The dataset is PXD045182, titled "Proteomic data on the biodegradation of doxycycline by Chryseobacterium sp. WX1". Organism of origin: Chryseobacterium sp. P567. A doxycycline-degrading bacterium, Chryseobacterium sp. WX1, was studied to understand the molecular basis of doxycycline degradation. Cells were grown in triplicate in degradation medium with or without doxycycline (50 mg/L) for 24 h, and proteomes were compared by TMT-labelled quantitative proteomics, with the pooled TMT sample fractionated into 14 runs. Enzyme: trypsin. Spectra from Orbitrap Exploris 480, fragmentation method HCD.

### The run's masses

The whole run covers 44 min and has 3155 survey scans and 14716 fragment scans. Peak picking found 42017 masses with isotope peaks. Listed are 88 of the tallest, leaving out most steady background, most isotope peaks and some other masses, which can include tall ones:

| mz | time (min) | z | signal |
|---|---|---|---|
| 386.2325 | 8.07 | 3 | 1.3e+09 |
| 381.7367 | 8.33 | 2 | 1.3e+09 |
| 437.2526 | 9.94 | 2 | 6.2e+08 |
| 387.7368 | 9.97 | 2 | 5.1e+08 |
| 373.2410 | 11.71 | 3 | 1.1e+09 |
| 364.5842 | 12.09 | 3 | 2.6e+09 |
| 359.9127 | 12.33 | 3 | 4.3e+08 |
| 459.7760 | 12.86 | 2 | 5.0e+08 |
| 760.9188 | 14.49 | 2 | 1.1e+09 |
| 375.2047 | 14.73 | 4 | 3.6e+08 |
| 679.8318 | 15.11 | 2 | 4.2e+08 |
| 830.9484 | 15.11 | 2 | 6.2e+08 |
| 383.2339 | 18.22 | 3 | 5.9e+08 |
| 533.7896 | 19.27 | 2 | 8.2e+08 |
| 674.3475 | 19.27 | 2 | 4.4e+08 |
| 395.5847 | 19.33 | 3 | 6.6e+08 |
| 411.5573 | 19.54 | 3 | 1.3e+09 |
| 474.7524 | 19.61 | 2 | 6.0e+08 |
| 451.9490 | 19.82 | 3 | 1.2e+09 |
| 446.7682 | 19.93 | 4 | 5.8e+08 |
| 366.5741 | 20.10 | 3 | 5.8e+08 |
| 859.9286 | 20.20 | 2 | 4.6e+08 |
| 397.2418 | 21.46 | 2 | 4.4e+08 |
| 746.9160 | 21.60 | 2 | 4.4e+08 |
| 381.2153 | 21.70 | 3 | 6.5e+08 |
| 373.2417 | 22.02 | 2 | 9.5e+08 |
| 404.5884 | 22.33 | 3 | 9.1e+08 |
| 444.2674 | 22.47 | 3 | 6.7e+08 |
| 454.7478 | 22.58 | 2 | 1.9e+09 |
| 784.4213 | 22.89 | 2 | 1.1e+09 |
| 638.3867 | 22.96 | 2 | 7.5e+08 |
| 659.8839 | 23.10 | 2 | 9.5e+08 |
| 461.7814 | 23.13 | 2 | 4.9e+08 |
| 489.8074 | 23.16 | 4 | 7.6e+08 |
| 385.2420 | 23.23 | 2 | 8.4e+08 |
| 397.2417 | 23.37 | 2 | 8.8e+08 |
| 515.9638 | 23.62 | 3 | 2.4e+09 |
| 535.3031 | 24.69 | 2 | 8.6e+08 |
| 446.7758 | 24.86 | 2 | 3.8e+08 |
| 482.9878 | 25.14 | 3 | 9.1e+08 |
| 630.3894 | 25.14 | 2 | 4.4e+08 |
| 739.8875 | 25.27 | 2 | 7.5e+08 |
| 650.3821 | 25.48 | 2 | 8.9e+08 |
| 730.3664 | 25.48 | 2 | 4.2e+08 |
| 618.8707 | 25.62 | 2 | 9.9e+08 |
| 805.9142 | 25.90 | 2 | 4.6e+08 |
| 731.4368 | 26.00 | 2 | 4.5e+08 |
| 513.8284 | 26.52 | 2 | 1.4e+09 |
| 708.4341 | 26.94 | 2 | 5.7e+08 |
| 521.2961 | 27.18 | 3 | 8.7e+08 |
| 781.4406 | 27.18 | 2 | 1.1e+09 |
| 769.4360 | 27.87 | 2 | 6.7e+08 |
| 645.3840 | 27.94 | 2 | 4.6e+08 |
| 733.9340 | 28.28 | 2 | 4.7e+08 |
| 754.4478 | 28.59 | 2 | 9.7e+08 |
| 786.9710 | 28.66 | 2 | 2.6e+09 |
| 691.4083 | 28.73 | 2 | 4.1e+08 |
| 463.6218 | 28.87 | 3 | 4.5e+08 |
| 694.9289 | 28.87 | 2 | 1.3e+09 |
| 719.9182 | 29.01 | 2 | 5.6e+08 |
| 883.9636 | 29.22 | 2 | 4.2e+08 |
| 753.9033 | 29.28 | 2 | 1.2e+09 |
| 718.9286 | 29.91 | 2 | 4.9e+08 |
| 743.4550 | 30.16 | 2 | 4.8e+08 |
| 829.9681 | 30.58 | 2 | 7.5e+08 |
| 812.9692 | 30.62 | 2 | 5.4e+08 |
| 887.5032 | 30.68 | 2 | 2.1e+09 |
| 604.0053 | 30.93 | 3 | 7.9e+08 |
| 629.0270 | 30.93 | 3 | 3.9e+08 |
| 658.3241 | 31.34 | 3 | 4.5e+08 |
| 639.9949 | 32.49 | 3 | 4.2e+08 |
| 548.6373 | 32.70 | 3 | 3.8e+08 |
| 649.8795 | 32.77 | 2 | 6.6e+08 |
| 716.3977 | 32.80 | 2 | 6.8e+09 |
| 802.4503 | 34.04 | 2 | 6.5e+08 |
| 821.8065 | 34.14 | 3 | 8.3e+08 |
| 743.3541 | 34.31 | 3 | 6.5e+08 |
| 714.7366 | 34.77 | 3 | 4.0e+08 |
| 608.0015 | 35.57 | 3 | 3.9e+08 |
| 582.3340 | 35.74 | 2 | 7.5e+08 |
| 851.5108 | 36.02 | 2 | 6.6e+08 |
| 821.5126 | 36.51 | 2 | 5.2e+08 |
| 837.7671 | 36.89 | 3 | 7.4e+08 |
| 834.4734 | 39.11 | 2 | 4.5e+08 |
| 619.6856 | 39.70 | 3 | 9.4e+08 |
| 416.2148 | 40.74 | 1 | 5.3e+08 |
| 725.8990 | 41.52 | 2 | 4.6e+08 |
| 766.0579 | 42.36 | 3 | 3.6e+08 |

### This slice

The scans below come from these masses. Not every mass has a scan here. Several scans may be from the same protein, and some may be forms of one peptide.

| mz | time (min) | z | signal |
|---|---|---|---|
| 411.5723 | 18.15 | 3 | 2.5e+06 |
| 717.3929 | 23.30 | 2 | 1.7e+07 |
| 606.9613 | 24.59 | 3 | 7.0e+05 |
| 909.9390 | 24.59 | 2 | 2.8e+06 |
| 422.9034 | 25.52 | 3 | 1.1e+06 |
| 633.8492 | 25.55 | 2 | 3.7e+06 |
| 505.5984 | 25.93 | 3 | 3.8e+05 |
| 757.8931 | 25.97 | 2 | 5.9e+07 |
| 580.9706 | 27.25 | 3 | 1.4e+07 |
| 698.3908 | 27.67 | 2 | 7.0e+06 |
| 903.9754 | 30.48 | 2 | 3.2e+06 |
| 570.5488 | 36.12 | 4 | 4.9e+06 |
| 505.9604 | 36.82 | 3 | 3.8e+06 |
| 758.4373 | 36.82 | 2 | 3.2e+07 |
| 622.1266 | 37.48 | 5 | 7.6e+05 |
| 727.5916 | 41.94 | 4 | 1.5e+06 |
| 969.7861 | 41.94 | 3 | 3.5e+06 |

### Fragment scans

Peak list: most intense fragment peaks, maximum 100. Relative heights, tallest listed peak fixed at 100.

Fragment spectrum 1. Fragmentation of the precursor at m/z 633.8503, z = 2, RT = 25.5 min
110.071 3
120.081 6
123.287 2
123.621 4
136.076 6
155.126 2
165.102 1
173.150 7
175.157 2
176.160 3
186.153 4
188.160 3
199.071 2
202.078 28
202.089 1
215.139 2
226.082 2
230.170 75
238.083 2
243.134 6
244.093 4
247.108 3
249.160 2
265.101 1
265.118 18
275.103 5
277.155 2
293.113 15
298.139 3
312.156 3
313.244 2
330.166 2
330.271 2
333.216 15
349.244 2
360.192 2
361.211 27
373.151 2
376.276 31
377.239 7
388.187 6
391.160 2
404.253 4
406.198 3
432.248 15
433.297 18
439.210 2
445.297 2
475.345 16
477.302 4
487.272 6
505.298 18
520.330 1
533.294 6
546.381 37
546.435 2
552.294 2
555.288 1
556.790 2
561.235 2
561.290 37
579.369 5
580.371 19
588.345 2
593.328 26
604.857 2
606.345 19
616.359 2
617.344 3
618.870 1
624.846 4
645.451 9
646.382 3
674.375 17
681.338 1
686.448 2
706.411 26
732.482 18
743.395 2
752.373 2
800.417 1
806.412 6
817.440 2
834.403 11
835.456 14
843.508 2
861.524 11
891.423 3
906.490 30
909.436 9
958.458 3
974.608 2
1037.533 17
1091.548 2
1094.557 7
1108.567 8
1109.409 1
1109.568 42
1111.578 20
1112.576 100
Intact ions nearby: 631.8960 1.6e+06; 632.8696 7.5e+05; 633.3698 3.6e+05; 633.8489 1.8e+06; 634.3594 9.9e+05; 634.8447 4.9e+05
Fragment assignments:
376.276,y(1) +K(tmt)
433.297,y(2) +G
593.328,y(3) +C(cam)
706.411,y(4) +L
835.456,y(5) +E
906.490,y(6) +A
361.211,b(1) +(tmt)-M
432.248,b(2) +A
561.290,b(3) +E
674.375,b(4) +L
834.403,b(5) +C(cam)
891.423,b(6) +G
817.440,y(5)-H2O
333.216,a(1)
404.253,a(2)
533.294,a(3)
646.382,a(4)
806.412,a(5)
624.846,p-H2O++
230.170,whole tag
Proposed peptide: (tmt)-MAELC(cam)GK(tmt) (confidence 99%)

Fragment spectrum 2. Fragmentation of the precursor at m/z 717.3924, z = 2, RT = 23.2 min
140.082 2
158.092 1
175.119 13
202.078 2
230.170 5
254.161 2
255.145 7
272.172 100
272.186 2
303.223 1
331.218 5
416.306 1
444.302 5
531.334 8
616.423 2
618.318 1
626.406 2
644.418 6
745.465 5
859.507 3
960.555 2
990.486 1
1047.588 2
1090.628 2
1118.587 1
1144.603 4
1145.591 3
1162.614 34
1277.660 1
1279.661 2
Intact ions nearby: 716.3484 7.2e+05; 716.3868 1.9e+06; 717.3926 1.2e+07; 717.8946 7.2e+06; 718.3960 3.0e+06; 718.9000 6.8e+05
Fragment assignments:
175.119,y(1) +R
272.172,y(2) +P
990.486,y(9)
331.218,b(1) +(tmt)-T
444.302,b(2) +L
531.334,b(3) +S
644.418,b(4) +L
745.465,b(5) +T
859.507,b(6) +N
960.555,b(7) +T
1047.588,b(8) +S
1162.614,b(9) +D
158.092,y(1)-NH3
254.161,y(2)-H2O
255.145,y(2)-NH3
626.406,b(4)-H2O
1144.603,b(9)-H2O
1145.591,b(9)-NH3
303.223,a(1)
416.306,a(2)
616.423,a(4)
230.170,whole tag
Proposed peptide: (tmt)-TLSLTNTSDPR (confidence 99%)

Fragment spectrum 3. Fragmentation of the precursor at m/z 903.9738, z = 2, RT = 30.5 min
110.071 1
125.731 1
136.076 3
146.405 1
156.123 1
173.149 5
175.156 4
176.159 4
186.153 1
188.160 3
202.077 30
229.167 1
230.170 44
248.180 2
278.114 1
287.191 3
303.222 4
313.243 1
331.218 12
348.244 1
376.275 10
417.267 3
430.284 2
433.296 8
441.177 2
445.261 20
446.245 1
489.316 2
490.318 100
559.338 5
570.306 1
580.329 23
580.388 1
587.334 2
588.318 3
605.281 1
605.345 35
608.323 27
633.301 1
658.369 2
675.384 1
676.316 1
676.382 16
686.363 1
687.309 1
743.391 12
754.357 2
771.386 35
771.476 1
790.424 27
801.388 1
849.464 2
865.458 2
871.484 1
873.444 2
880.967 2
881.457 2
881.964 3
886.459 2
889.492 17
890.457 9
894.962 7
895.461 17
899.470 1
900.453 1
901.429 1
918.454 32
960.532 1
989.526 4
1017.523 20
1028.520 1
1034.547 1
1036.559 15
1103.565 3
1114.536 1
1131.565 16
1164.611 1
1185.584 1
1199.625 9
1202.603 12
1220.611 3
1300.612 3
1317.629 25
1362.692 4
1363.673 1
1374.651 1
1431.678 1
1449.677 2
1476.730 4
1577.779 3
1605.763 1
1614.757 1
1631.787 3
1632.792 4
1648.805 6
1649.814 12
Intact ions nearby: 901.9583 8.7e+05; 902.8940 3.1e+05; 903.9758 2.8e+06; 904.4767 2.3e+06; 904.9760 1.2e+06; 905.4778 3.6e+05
Fragment assignments:
376.275,y(1) +K(tmt)
433.296,y(2) +G
490.318,y(3) +G
605.345,y(4) +N(deam)
676.382,y(5) +A
790.424,y(6) +N
889.492,y(7) +V
1036.559,y(8) +F
1199.625,y(9) +Y
1362.692,y(10) +Y
1476.730,y(11) +N
331.218,b(1) +(tmt)-T
445.261,b(2) +N
608.323,b(3) +Y
771.386,b(4) +Y
918.454,b(5) +F
1017.523,b(6) +V
1131.565,b(7) +N
1202.603,b(8) +A
1317.629,b(9) +N(deam)
1374.651,b(10) +G
1431.678,b(11) +G
587.334,y(4)-H2O
588.318,y(4)-NH3
754.357,b(4)-NH3
901.429,b(5)-NH3
1114.536,b(7)-NH3
1185.584,b(8)-NH3
1300.612,b(9)-NH3
303.222,a(1)
417.267,a(2)
580.329,a(3)
743.391,a(4)
890.457,a(5)
989.526,a(6)
1103.565,a(7)
894.962,p-H2O++
895.461,p-NH3++
278.114,int NY
441.177,int NYY
136.076,imm Y
230.170,whole tag
Proposed peptide: (tmt)-TNYYFVNAN(deam)GGK(tmt) (confidence 99%)

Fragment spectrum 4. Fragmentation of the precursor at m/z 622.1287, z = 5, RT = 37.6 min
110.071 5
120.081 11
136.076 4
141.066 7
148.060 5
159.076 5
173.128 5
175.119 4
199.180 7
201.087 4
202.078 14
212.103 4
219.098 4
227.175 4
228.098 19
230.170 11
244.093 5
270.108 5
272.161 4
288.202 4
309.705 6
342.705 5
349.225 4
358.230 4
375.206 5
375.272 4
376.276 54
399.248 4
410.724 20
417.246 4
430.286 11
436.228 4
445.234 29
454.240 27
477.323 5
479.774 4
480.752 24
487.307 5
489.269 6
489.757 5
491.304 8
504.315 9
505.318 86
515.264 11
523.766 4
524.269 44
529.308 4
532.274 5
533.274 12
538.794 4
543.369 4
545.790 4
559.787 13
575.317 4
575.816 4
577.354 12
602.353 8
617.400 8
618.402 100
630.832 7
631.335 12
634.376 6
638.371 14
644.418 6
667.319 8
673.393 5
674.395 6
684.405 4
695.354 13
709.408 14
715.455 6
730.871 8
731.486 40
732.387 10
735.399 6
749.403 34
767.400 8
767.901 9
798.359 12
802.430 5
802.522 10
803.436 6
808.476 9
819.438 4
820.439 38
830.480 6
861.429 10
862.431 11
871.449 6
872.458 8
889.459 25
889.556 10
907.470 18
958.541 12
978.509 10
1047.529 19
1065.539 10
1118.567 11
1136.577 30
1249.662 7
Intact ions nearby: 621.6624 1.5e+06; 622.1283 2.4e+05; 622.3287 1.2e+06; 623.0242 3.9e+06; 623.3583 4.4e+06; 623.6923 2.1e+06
Fragment assignments:
376.276,y(1) +K(tmt)
477.323,y(2) +T
767.400,y(12)++
684.405,b(4)
342.705,b(4)++
399.248,b(5)++ +L
630.832,b(9)++
695.354,b(10)++ +E
730.871,b(11)++ +A
735.399,y(12)-CH4SO++
110.071,imm H
120.081,imm F
136.076,imm Y
230.170,whole tag
767.901,y(12)++ iso1
Proposed peptide: (tmt)-GFLHLYN(deam)GQEAIPAGFTHAM(ox)DLTK(tmt) (confidence 50%)

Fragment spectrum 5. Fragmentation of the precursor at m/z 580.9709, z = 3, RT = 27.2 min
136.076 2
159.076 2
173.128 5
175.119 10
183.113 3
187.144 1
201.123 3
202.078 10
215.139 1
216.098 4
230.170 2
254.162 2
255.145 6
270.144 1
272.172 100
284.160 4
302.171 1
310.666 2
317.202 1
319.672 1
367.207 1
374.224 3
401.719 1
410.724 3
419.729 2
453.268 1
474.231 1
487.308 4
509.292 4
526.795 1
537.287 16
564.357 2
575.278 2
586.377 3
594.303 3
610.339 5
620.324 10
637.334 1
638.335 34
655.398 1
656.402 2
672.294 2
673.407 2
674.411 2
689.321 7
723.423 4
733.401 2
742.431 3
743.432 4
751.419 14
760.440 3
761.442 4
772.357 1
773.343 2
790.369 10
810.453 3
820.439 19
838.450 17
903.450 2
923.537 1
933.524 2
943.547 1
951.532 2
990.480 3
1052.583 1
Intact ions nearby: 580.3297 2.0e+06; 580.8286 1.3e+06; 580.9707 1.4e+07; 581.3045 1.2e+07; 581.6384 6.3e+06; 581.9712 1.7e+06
Relative to scan 2, the neutral mass is about 307.12 Da heavier. Recurring here: scan 2's y(1), y(2) and y(9). Moved by the same mass: that scan's b(1) to 638.335 (b(4) here), b(2) to 751.419 (b(5) here), b(3) to 838.450 (b(6) here), b(4) to 951.532 (b(7) here), b(5) to 1052.583 (b(8) here).
Fragment assignments:
175.119,y(1) +R
272.172,y(2) +P
474.231,y(4) +SD
575.278,y(5) +T
689.321,y(6) +N
790.369,y(7) +T
903.450,y(8) +L
990.480,y(9) +S
317.202,b(1) +(tmt)-S
374.224,b(2) +G
537.287,b(3) +Y
638.335,b(4) +T
751.419,b(5) +L
838.450,b(6) +S
951.532,b(7) +L
1052.583,b(8) +T
254.162,y(2)-H2O
255.145,y(2)-NH3
672.294,y(6)-NH3
772.357,y(7)-H2O
773.343,y(7)-NH3
594.303,y(11)-NH3++
620.324,b(4)-H2O
733.401,b(5)-H2O
820.439,b(6)-H2O
933.524,b(7)-H2O
509.292,a(3)
610.339,a(4)
723.423,a(5)
810.453,a(6)
923.537,a(7)
173.128,int LS-CO
183.113,int LS-H2O
187.144,int TL-CO
201.123,int LS
215.139,int TL
216.098,int TN
284.160,int TLS-H2O
302.171,int TLS
136.076,imm Y
230.170,whole tag
Proposed peptide: (tmt)-SGYTLSLTNTSDPR (confidence 99%)

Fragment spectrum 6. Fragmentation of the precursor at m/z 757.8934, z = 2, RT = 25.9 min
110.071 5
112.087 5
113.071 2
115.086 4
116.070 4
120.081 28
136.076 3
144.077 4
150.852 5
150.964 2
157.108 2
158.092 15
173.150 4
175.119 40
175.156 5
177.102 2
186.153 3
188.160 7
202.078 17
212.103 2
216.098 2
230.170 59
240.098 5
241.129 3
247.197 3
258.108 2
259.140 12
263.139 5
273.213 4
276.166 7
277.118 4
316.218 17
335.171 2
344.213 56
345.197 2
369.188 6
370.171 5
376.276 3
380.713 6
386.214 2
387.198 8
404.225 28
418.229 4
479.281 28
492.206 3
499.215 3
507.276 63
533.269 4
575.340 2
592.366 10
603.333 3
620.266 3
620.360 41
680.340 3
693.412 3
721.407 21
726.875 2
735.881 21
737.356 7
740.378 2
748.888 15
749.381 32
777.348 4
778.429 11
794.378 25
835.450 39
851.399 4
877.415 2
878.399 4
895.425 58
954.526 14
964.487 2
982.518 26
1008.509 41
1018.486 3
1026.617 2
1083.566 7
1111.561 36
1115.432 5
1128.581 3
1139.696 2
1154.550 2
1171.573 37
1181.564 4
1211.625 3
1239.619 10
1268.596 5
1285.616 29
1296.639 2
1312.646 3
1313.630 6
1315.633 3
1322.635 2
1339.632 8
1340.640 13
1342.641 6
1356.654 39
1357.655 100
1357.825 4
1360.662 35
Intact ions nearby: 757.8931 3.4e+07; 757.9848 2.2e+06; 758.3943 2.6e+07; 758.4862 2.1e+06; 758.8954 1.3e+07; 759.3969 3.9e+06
Fragment assignments:
175.119,y(1) +R
276.166,y(2) +T
404.225,y(3) +Q
533.269,y(4) +E
680.340,y(5) +F
737.356,y(6) +G
794.378,y(7) +G
895.425,y(8) +T
1008.509,y(9) +I
1171.573,y(10) +Y
344.213,b(1) +(tmt)-N
507.276,b(2) +Y
620.360,b(3) +I
721.407,b(4) +T
778.429,b(5) +G
835.450,b(6) +G
982.518,b(7) +F
1111.561,b(8) +E
1239.619,b(9) +Q
157.108,y(1)-H2O
158.092,y(1)-NH3
259.140,y(2)-NH3
386.214,y(3)-H2O
387.198,y(3)-NH3
777.348,y(7)-NH3
877.415,y(8)-H2O
878.399,y(8)-NH3
1154.550,y(10)-NH3
603.333,b(3)-NH3
316.218,a(1)
479.281,a(2)
592.366,a(3)
693.412,a(4)
954.526,a(7)
1083.566,a(8)
1211.625,a(9)
748.888,p-H2O++
749.381,p-NH3++
216.098,int TGG
240.098,int EQ-H2O
258.108,int EQ
277.118,int FE
112.087,imm R-NH3
120.081,imm F
136.076,imm Y
230.170,whole tag
Proposed peptide: (tmt)-NYITGGFEQTR (confidence 99%)

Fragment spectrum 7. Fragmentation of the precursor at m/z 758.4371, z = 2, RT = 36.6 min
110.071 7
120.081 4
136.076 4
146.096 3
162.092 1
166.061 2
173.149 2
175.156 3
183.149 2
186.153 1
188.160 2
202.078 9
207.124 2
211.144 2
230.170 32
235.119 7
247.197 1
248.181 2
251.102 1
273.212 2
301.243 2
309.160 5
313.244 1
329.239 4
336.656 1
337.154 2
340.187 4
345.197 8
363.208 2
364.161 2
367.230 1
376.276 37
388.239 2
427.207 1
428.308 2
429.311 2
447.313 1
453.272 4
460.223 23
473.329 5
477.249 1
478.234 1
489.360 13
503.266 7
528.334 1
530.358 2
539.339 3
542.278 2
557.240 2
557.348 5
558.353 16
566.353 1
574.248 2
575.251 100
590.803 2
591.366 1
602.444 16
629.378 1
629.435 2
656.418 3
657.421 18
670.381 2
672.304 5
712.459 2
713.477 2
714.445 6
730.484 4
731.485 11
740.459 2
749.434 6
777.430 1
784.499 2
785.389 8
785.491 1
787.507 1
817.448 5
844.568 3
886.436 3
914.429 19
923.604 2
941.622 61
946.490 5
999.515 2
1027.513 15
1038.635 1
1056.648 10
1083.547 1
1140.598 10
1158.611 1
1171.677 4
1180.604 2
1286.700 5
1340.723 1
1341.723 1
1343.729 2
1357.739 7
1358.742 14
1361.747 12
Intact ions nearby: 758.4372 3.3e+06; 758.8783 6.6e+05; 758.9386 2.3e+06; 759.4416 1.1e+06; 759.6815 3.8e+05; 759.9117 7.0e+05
Fragment assignments:
376.276,y(1) +K(tmt)
489.360,y(2) +I
602.444,y(3) +L
731.485,y(4) +E
844.568,y(5) +I
941.622,y(6) +P
1056.648,y(7) +D
1171.677,y(8) +D
345.197,b(1) +(tmt)-N(deam)
460.223,b(2) +D
575.251,b(3) +D
672.304,b(4) +P
785.389,b(5) +I
914.429,b(6) +E
1027.513,b(7) +L
1140.598,b(8) +I
713.477,y(4)-H2O
923.604,y(6)-H2O
1038.635,y(7)-H2O
557.240,b(3)-H2O
886.436,a(6)
999.515,a(7)
749.434,p-H2O++
183.149,int PI-CO
211.144,int PI
340.187,int PIE
453.272,int PIEL
566.353,int PIELI
230.170,whole tag
Proposed peptide: (tmt)-N(deam)DDPIELIK(tmt) (confidence 99%)

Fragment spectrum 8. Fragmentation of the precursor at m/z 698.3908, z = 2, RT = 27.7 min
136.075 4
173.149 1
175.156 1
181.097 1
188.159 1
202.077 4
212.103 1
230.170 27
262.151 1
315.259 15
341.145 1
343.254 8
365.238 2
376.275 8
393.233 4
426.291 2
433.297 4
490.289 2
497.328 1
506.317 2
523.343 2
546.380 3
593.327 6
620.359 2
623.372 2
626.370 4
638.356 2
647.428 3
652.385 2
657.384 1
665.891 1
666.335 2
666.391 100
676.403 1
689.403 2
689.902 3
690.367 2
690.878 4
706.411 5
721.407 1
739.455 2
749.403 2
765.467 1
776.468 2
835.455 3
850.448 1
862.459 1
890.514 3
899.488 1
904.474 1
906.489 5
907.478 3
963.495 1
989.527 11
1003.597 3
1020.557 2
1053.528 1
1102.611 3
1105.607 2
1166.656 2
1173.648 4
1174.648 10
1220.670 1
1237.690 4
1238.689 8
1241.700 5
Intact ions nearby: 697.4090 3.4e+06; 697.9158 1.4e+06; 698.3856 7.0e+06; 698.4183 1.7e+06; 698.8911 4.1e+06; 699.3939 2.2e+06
Against scan 1, the neutral mass is about 129.08 Da heavier. The peaks in common include scan 1's y(1), y(2), y(3), y(4), y(5) and y(6). Moved by the same mass: that scan's b(1) to 490.289 (b(2) here), b(3) to 690.367 (b(4) here).
Fragment assignments:
376.275,y(1) +K(tmt)
433.297,y(2) +G
593.327,y(3) +C(cam)
706.411,y(4) +L
835.455,y(5) +E
906.489,y(6) +A
1053.528,y(7) +M(ox)
343.254,b(1) +(tmt)-I
490.289,b(2) +M(ox)
690.367,b(4) +AE
989.527,y(7)-CH4SO
426.291,b(2)-CH4SO
497.328,b(3)-CH4SO
626.370,b(4)-CH4SO
739.455,b(5)-CH4SO
899.488,b(6)-CH4SO
315.259,a(1)
666.391,p-CH4SO++
230.170,whole tag
Proposed peptide: (tmt)-IM(ox)AELC(cam)GK(tmt) (confidence 99%)

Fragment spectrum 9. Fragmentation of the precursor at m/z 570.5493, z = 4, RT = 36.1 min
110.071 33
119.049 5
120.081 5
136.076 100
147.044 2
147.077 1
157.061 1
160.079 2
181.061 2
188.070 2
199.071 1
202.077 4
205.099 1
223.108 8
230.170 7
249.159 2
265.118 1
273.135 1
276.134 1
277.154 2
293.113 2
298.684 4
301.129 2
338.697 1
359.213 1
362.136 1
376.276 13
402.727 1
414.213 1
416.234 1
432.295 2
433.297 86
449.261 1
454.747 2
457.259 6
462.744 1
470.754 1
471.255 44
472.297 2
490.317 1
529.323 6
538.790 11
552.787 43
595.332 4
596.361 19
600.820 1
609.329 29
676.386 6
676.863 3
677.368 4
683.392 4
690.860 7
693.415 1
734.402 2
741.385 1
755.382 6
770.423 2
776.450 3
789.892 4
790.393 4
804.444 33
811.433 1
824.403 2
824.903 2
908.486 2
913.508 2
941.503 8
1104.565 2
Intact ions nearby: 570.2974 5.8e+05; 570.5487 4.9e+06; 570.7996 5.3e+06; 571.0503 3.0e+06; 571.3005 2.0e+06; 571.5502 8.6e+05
Fragment assignments:
376.276,y(1) +K(tmt)
433.297,y(2) +G
596.361,y(3) +Y
298.684,y(3)++
683.392,y(4) +S
770.423,y(5) +S
359.213,b(1) +(tmt)-E
416.234,b(2) +G
529.323,b(3) +L
676.386,b(4) +F
804.444,b(5) +Q
941.503,b(6) +H
471.255,b(6)++
1104.565,b(7) +Y
552.787,b(7)++
609.329,b(8)++ +L
690.860,b(9)++ +Y
755.382,b(10)++ +E
462.744,b(6)-NH3++
600.820,b(8)-NH3++
789.892,b(11)-H2O++
776.450,a(5)
913.508,a(6)
249.159,int YL-CO
265.118,int YE-CO
273.135,int HY-CO
276.134,int FQ
277.154,int YL
293.113,int YE
301.129,int HY
414.213,int HYL
110.071,imm H
120.081,imm F
136.076,imm Y
230.170,whole tag
790.393,b(11)-H2O++ iso1
Proposed peptide: (tmt)-EGLFQHYLYESSYGK(tmt) (confidence 99%)

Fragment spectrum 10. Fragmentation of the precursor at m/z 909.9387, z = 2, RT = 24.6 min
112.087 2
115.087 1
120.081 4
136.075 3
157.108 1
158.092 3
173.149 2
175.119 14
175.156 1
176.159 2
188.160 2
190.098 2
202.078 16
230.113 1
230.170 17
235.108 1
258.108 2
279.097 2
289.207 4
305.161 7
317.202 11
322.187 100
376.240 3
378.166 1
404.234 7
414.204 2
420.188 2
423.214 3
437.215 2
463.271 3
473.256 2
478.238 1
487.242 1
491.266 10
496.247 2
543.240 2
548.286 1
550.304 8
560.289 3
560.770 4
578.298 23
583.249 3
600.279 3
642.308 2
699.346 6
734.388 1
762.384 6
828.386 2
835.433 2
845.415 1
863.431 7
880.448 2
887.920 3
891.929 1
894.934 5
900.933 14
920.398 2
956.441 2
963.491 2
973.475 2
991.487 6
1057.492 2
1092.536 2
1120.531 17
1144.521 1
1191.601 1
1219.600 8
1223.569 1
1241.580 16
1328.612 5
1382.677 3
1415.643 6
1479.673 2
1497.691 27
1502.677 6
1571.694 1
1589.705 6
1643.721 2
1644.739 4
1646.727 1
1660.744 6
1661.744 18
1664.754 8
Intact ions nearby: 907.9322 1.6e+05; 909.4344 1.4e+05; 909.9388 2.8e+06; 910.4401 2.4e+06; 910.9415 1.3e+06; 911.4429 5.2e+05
Fragment assignments:
175.119,y(1) +R
322.187,y(2) +F
437.215,y(3) +D
600.279,y(4) +Y
699.346,y(5) +V
828.386,y(6) +E
956.441,y(7) +Q
1057.492,y(8) +T
1144.521,y(9) +S
1241.580,y(10) +P
1328.612,y(11) +S
1415.643,y(12) +S
1502.677,y(13) +S
317.202,b(1) +(tmt)-S
404.234,b(2) +S
491.266,b(3) +S
578.298,b(4) +S
762.384,b(6) +PS
863.431,b(7) +T
991.487,b(8) +Q
1120.531,b(9) +E
1219.600,b(10) +V
1497.691,b(12) +YD
157.108,y(1)-H2O
158.092,y(1)-NH3
305.161,y(2)-NH3
420.188,y(3)-NH3
583.249,y(4)-NH3
1223.569,y(10)-H2O
473.256,b(3)-H2O
560.289,b(4)-H2O
845.415,b(7)-H2O
973.475,b(8)-H2O
1479.673,b(12)-H2O
289.207,a(1)
376.240,a(2)
463.271,a(3)
550.304,a(4)
734.388,a(6)
835.433,a(7)
963.491,a(8)
1092.536,a(9)
1191.601,a(10)
900.933,p-H2O++
230.113,int TQ
258.108,int QE
279.097,int YD
378.166,int VYD
543.240,int PSTQE
642.308,int PSTQEV
112.087,imm R-NH3
120.081,imm F
136.075,imm Y
230.170,whole tag
Proposed peptide: (tmt)-SSSSPSTQEVYDFR (confidence 99%)

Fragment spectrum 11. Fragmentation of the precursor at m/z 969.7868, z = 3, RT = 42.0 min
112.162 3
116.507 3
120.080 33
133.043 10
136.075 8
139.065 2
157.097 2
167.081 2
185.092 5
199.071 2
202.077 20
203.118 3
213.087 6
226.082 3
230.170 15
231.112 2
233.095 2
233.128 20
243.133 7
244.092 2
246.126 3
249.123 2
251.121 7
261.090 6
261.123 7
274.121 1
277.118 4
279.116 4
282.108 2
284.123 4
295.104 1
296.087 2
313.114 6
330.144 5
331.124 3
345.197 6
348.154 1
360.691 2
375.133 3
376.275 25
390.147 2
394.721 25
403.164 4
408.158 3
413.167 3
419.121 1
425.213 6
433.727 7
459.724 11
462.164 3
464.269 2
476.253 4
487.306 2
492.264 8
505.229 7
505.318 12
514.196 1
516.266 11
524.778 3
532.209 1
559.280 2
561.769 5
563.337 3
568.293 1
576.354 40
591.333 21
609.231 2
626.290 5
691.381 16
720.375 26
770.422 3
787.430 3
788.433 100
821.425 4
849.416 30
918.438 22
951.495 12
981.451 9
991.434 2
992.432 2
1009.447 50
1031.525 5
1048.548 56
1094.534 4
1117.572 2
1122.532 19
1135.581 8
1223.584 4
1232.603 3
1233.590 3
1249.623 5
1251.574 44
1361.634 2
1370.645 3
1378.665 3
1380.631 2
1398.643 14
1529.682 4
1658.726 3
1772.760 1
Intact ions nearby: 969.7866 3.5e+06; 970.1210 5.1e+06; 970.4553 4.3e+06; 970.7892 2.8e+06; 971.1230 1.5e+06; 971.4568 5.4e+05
Fragment assignments:
376.275,y(1) +K(tmt)
505.318,y(2) +E
576.354,y(3) +A
691.381,y(4) +D
788.433,y(5) +P
394.721,y(5)++
951.495,y(6) +Y
476.253,y(6)++
1048.548,y(7) +P
524.778,y(7)++
1135.581,y(8) +S
568.293,y(8)++
1249.623,y(9) +N
1378.665,y(10) +E
345.197,b(1) +(tmt)-D
492.264,b(2) +F
591.333,b(3) +V
720.375,b(4) +E
849.416,b(5) +E
1009.447,b(6) +C(cam)
1122.532,b(7) +I
1251.574,b(8) +E
1398.643,b(9) +F
1529.682,b(10) +M
1658.726,b(11) +E
1772.760,b(12) +N
487.306,y(2)-H2O
770.422,y(5)-H2O
1031.525,y(7)-NH3
516.266,y(7)-NH3++
1117.572,y(8)-H2O
1232.603,y(9)-NH3
1361.634,y(10)-NH3
991.434,b(6)-H2O
1380.631,b(9)-H2O
464.269,a(2)
563.337,a(3)
821.425,a(5)
981.451,a(6)
1094.534,a(7)
1223.584,a(8)
1370.645,a(9)
157.097,int SP-CO
167.081,int SP-H2O
185.092,int SP
213.087,int PD
226.082,int EN-H2O
233.095,int ME-CO
233.128,int PY-CO
243.133,int IE
244.092,int EN
246.126,int C(cam)I-CO
249.123,int EF-CO
251.121,int FM-CO
261.090,int ME
261.123,int PY
274.121,int C(cam)I
277.118,int EF
279.116,int FM
284.123,int PDA
313.114,int ENS-H2O
330.144,int SPY-H2O
331.124,int ENS
348.154,int SPY
375.133,int MEN
390.147,int EFM-H2O
403.164,int EC(cam)I
408.158,int EFM
413.167,int PDAE
419.121,int EEC(cam)
462.164,int MENS
505.229,int FVEE
532.209,int EEC(cam)I
120.080,imm F
133.043,imm C(cam)
136.075,imm Y
230.170,whole tag
992.432,b(6)-H2O iso1
Proposed peptide: (tmt)-DFVEEC(cam)IEFMENSPYPDAEK(tmt) (confidence 99%)

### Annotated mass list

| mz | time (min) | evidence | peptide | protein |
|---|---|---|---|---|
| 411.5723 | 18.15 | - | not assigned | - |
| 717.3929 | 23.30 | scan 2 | (tmt)-TLSLTNTSDPR | a variant or close relative of L-lysine-epsilon aminotransferase (A0A411DTT3) |
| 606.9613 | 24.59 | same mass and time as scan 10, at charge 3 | (tmt)-SSSSPSTQEVYDFR | Carboxypeptidase regulatory-like domain-containing protein (A0A411DRC8) |
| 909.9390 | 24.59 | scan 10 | (tmt)-SSSSPSTQEVYDFR | Carboxypeptidase regulatory-like domain-containing protein (A0A411DRC8) |
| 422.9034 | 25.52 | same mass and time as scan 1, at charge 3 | (tmt)-MAELC(cam)GK(tmt) | pdhA |
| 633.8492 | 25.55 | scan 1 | (tmt)-MAELC(cam)GK(tmt) | pdhA |
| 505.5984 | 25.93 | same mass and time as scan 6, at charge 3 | (tmt)-NYITGGFEQTR | Carboxypeptidase regulatory-like domain-containing protein (A0A411DRC8) |
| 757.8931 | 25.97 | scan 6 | (tmt)-NYITGGFEQTR | Carboxypeptidase regulatory-like domain-containing protein (A0A411DRC8) |
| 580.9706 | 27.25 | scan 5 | (tmt)-SGYTLSLTNTSDPR | a variant or close relative of L-lysine-epsilon aminotransferase (A0A411DTT3) |
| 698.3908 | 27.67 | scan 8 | (tmt)-IM(ox)AELC(cam)GK(tmt) | pdhA |
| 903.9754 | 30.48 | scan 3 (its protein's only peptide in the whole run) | (tmt)-TNYYFVNAN(deam)GGK(tmt) | RagB/SusD family nutrient uptake outer membrane protein (A0A411DLF7) (rests on one peptide) |
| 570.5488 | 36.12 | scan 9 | (tmt)-EGLFQHYLYESSYGK(tmt) | Carboxypeptidase regulatory-like domain-containing protein (A0A411DRC8) |
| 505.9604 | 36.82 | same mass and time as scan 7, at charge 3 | (tmt)-N(deam)DDPIELIK(tmt) | pdhA |
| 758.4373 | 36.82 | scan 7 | (tmt)-N(deam)DDPIELIK(tmt) | pdhA |
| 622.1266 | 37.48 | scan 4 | (tmt)-GFLHLYN(deam)GQEAIPAGFTHAM(ox)DLTK(tmt) (only a guess) | pdhA, if the peptide is right |
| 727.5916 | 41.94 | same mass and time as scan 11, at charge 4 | (tmt)-DFVEEC(cam)IEFMENSPYPDAEK(tmt) | pdhA |
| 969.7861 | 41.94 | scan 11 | (tmt)-DFVEEC(cam)IEFMENSPYPDAEK(tmt) | pdhA |

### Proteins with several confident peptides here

- Scans 1, 7, 8 and 11: 4 peptides of Pyruvate dehydrogenase E1 component subunit alpha (pdhA, A0A411DTJ5, Chryseobacterium indologenes). These scans cover residues 83-90, 264-272 and 295-314 of its 333 residues. Scan 4 may belong here too.
- Scans 2 and 5: 2 peptides of L-lysine-epsilon aminotransferase (EU348_22120, A0A411DTT3, Chryseobacterium indologenes) or of its close relatives.
- Scans 6, 9 and 10: 3 peptides of Carboxypeptidase regulatory-like domain-containing protein (EU348_17620, A0A411DRC8, Chryseobacterium indologenes). These scans cover residues 310-323, 587-601 and 910-920 of its 958 residues.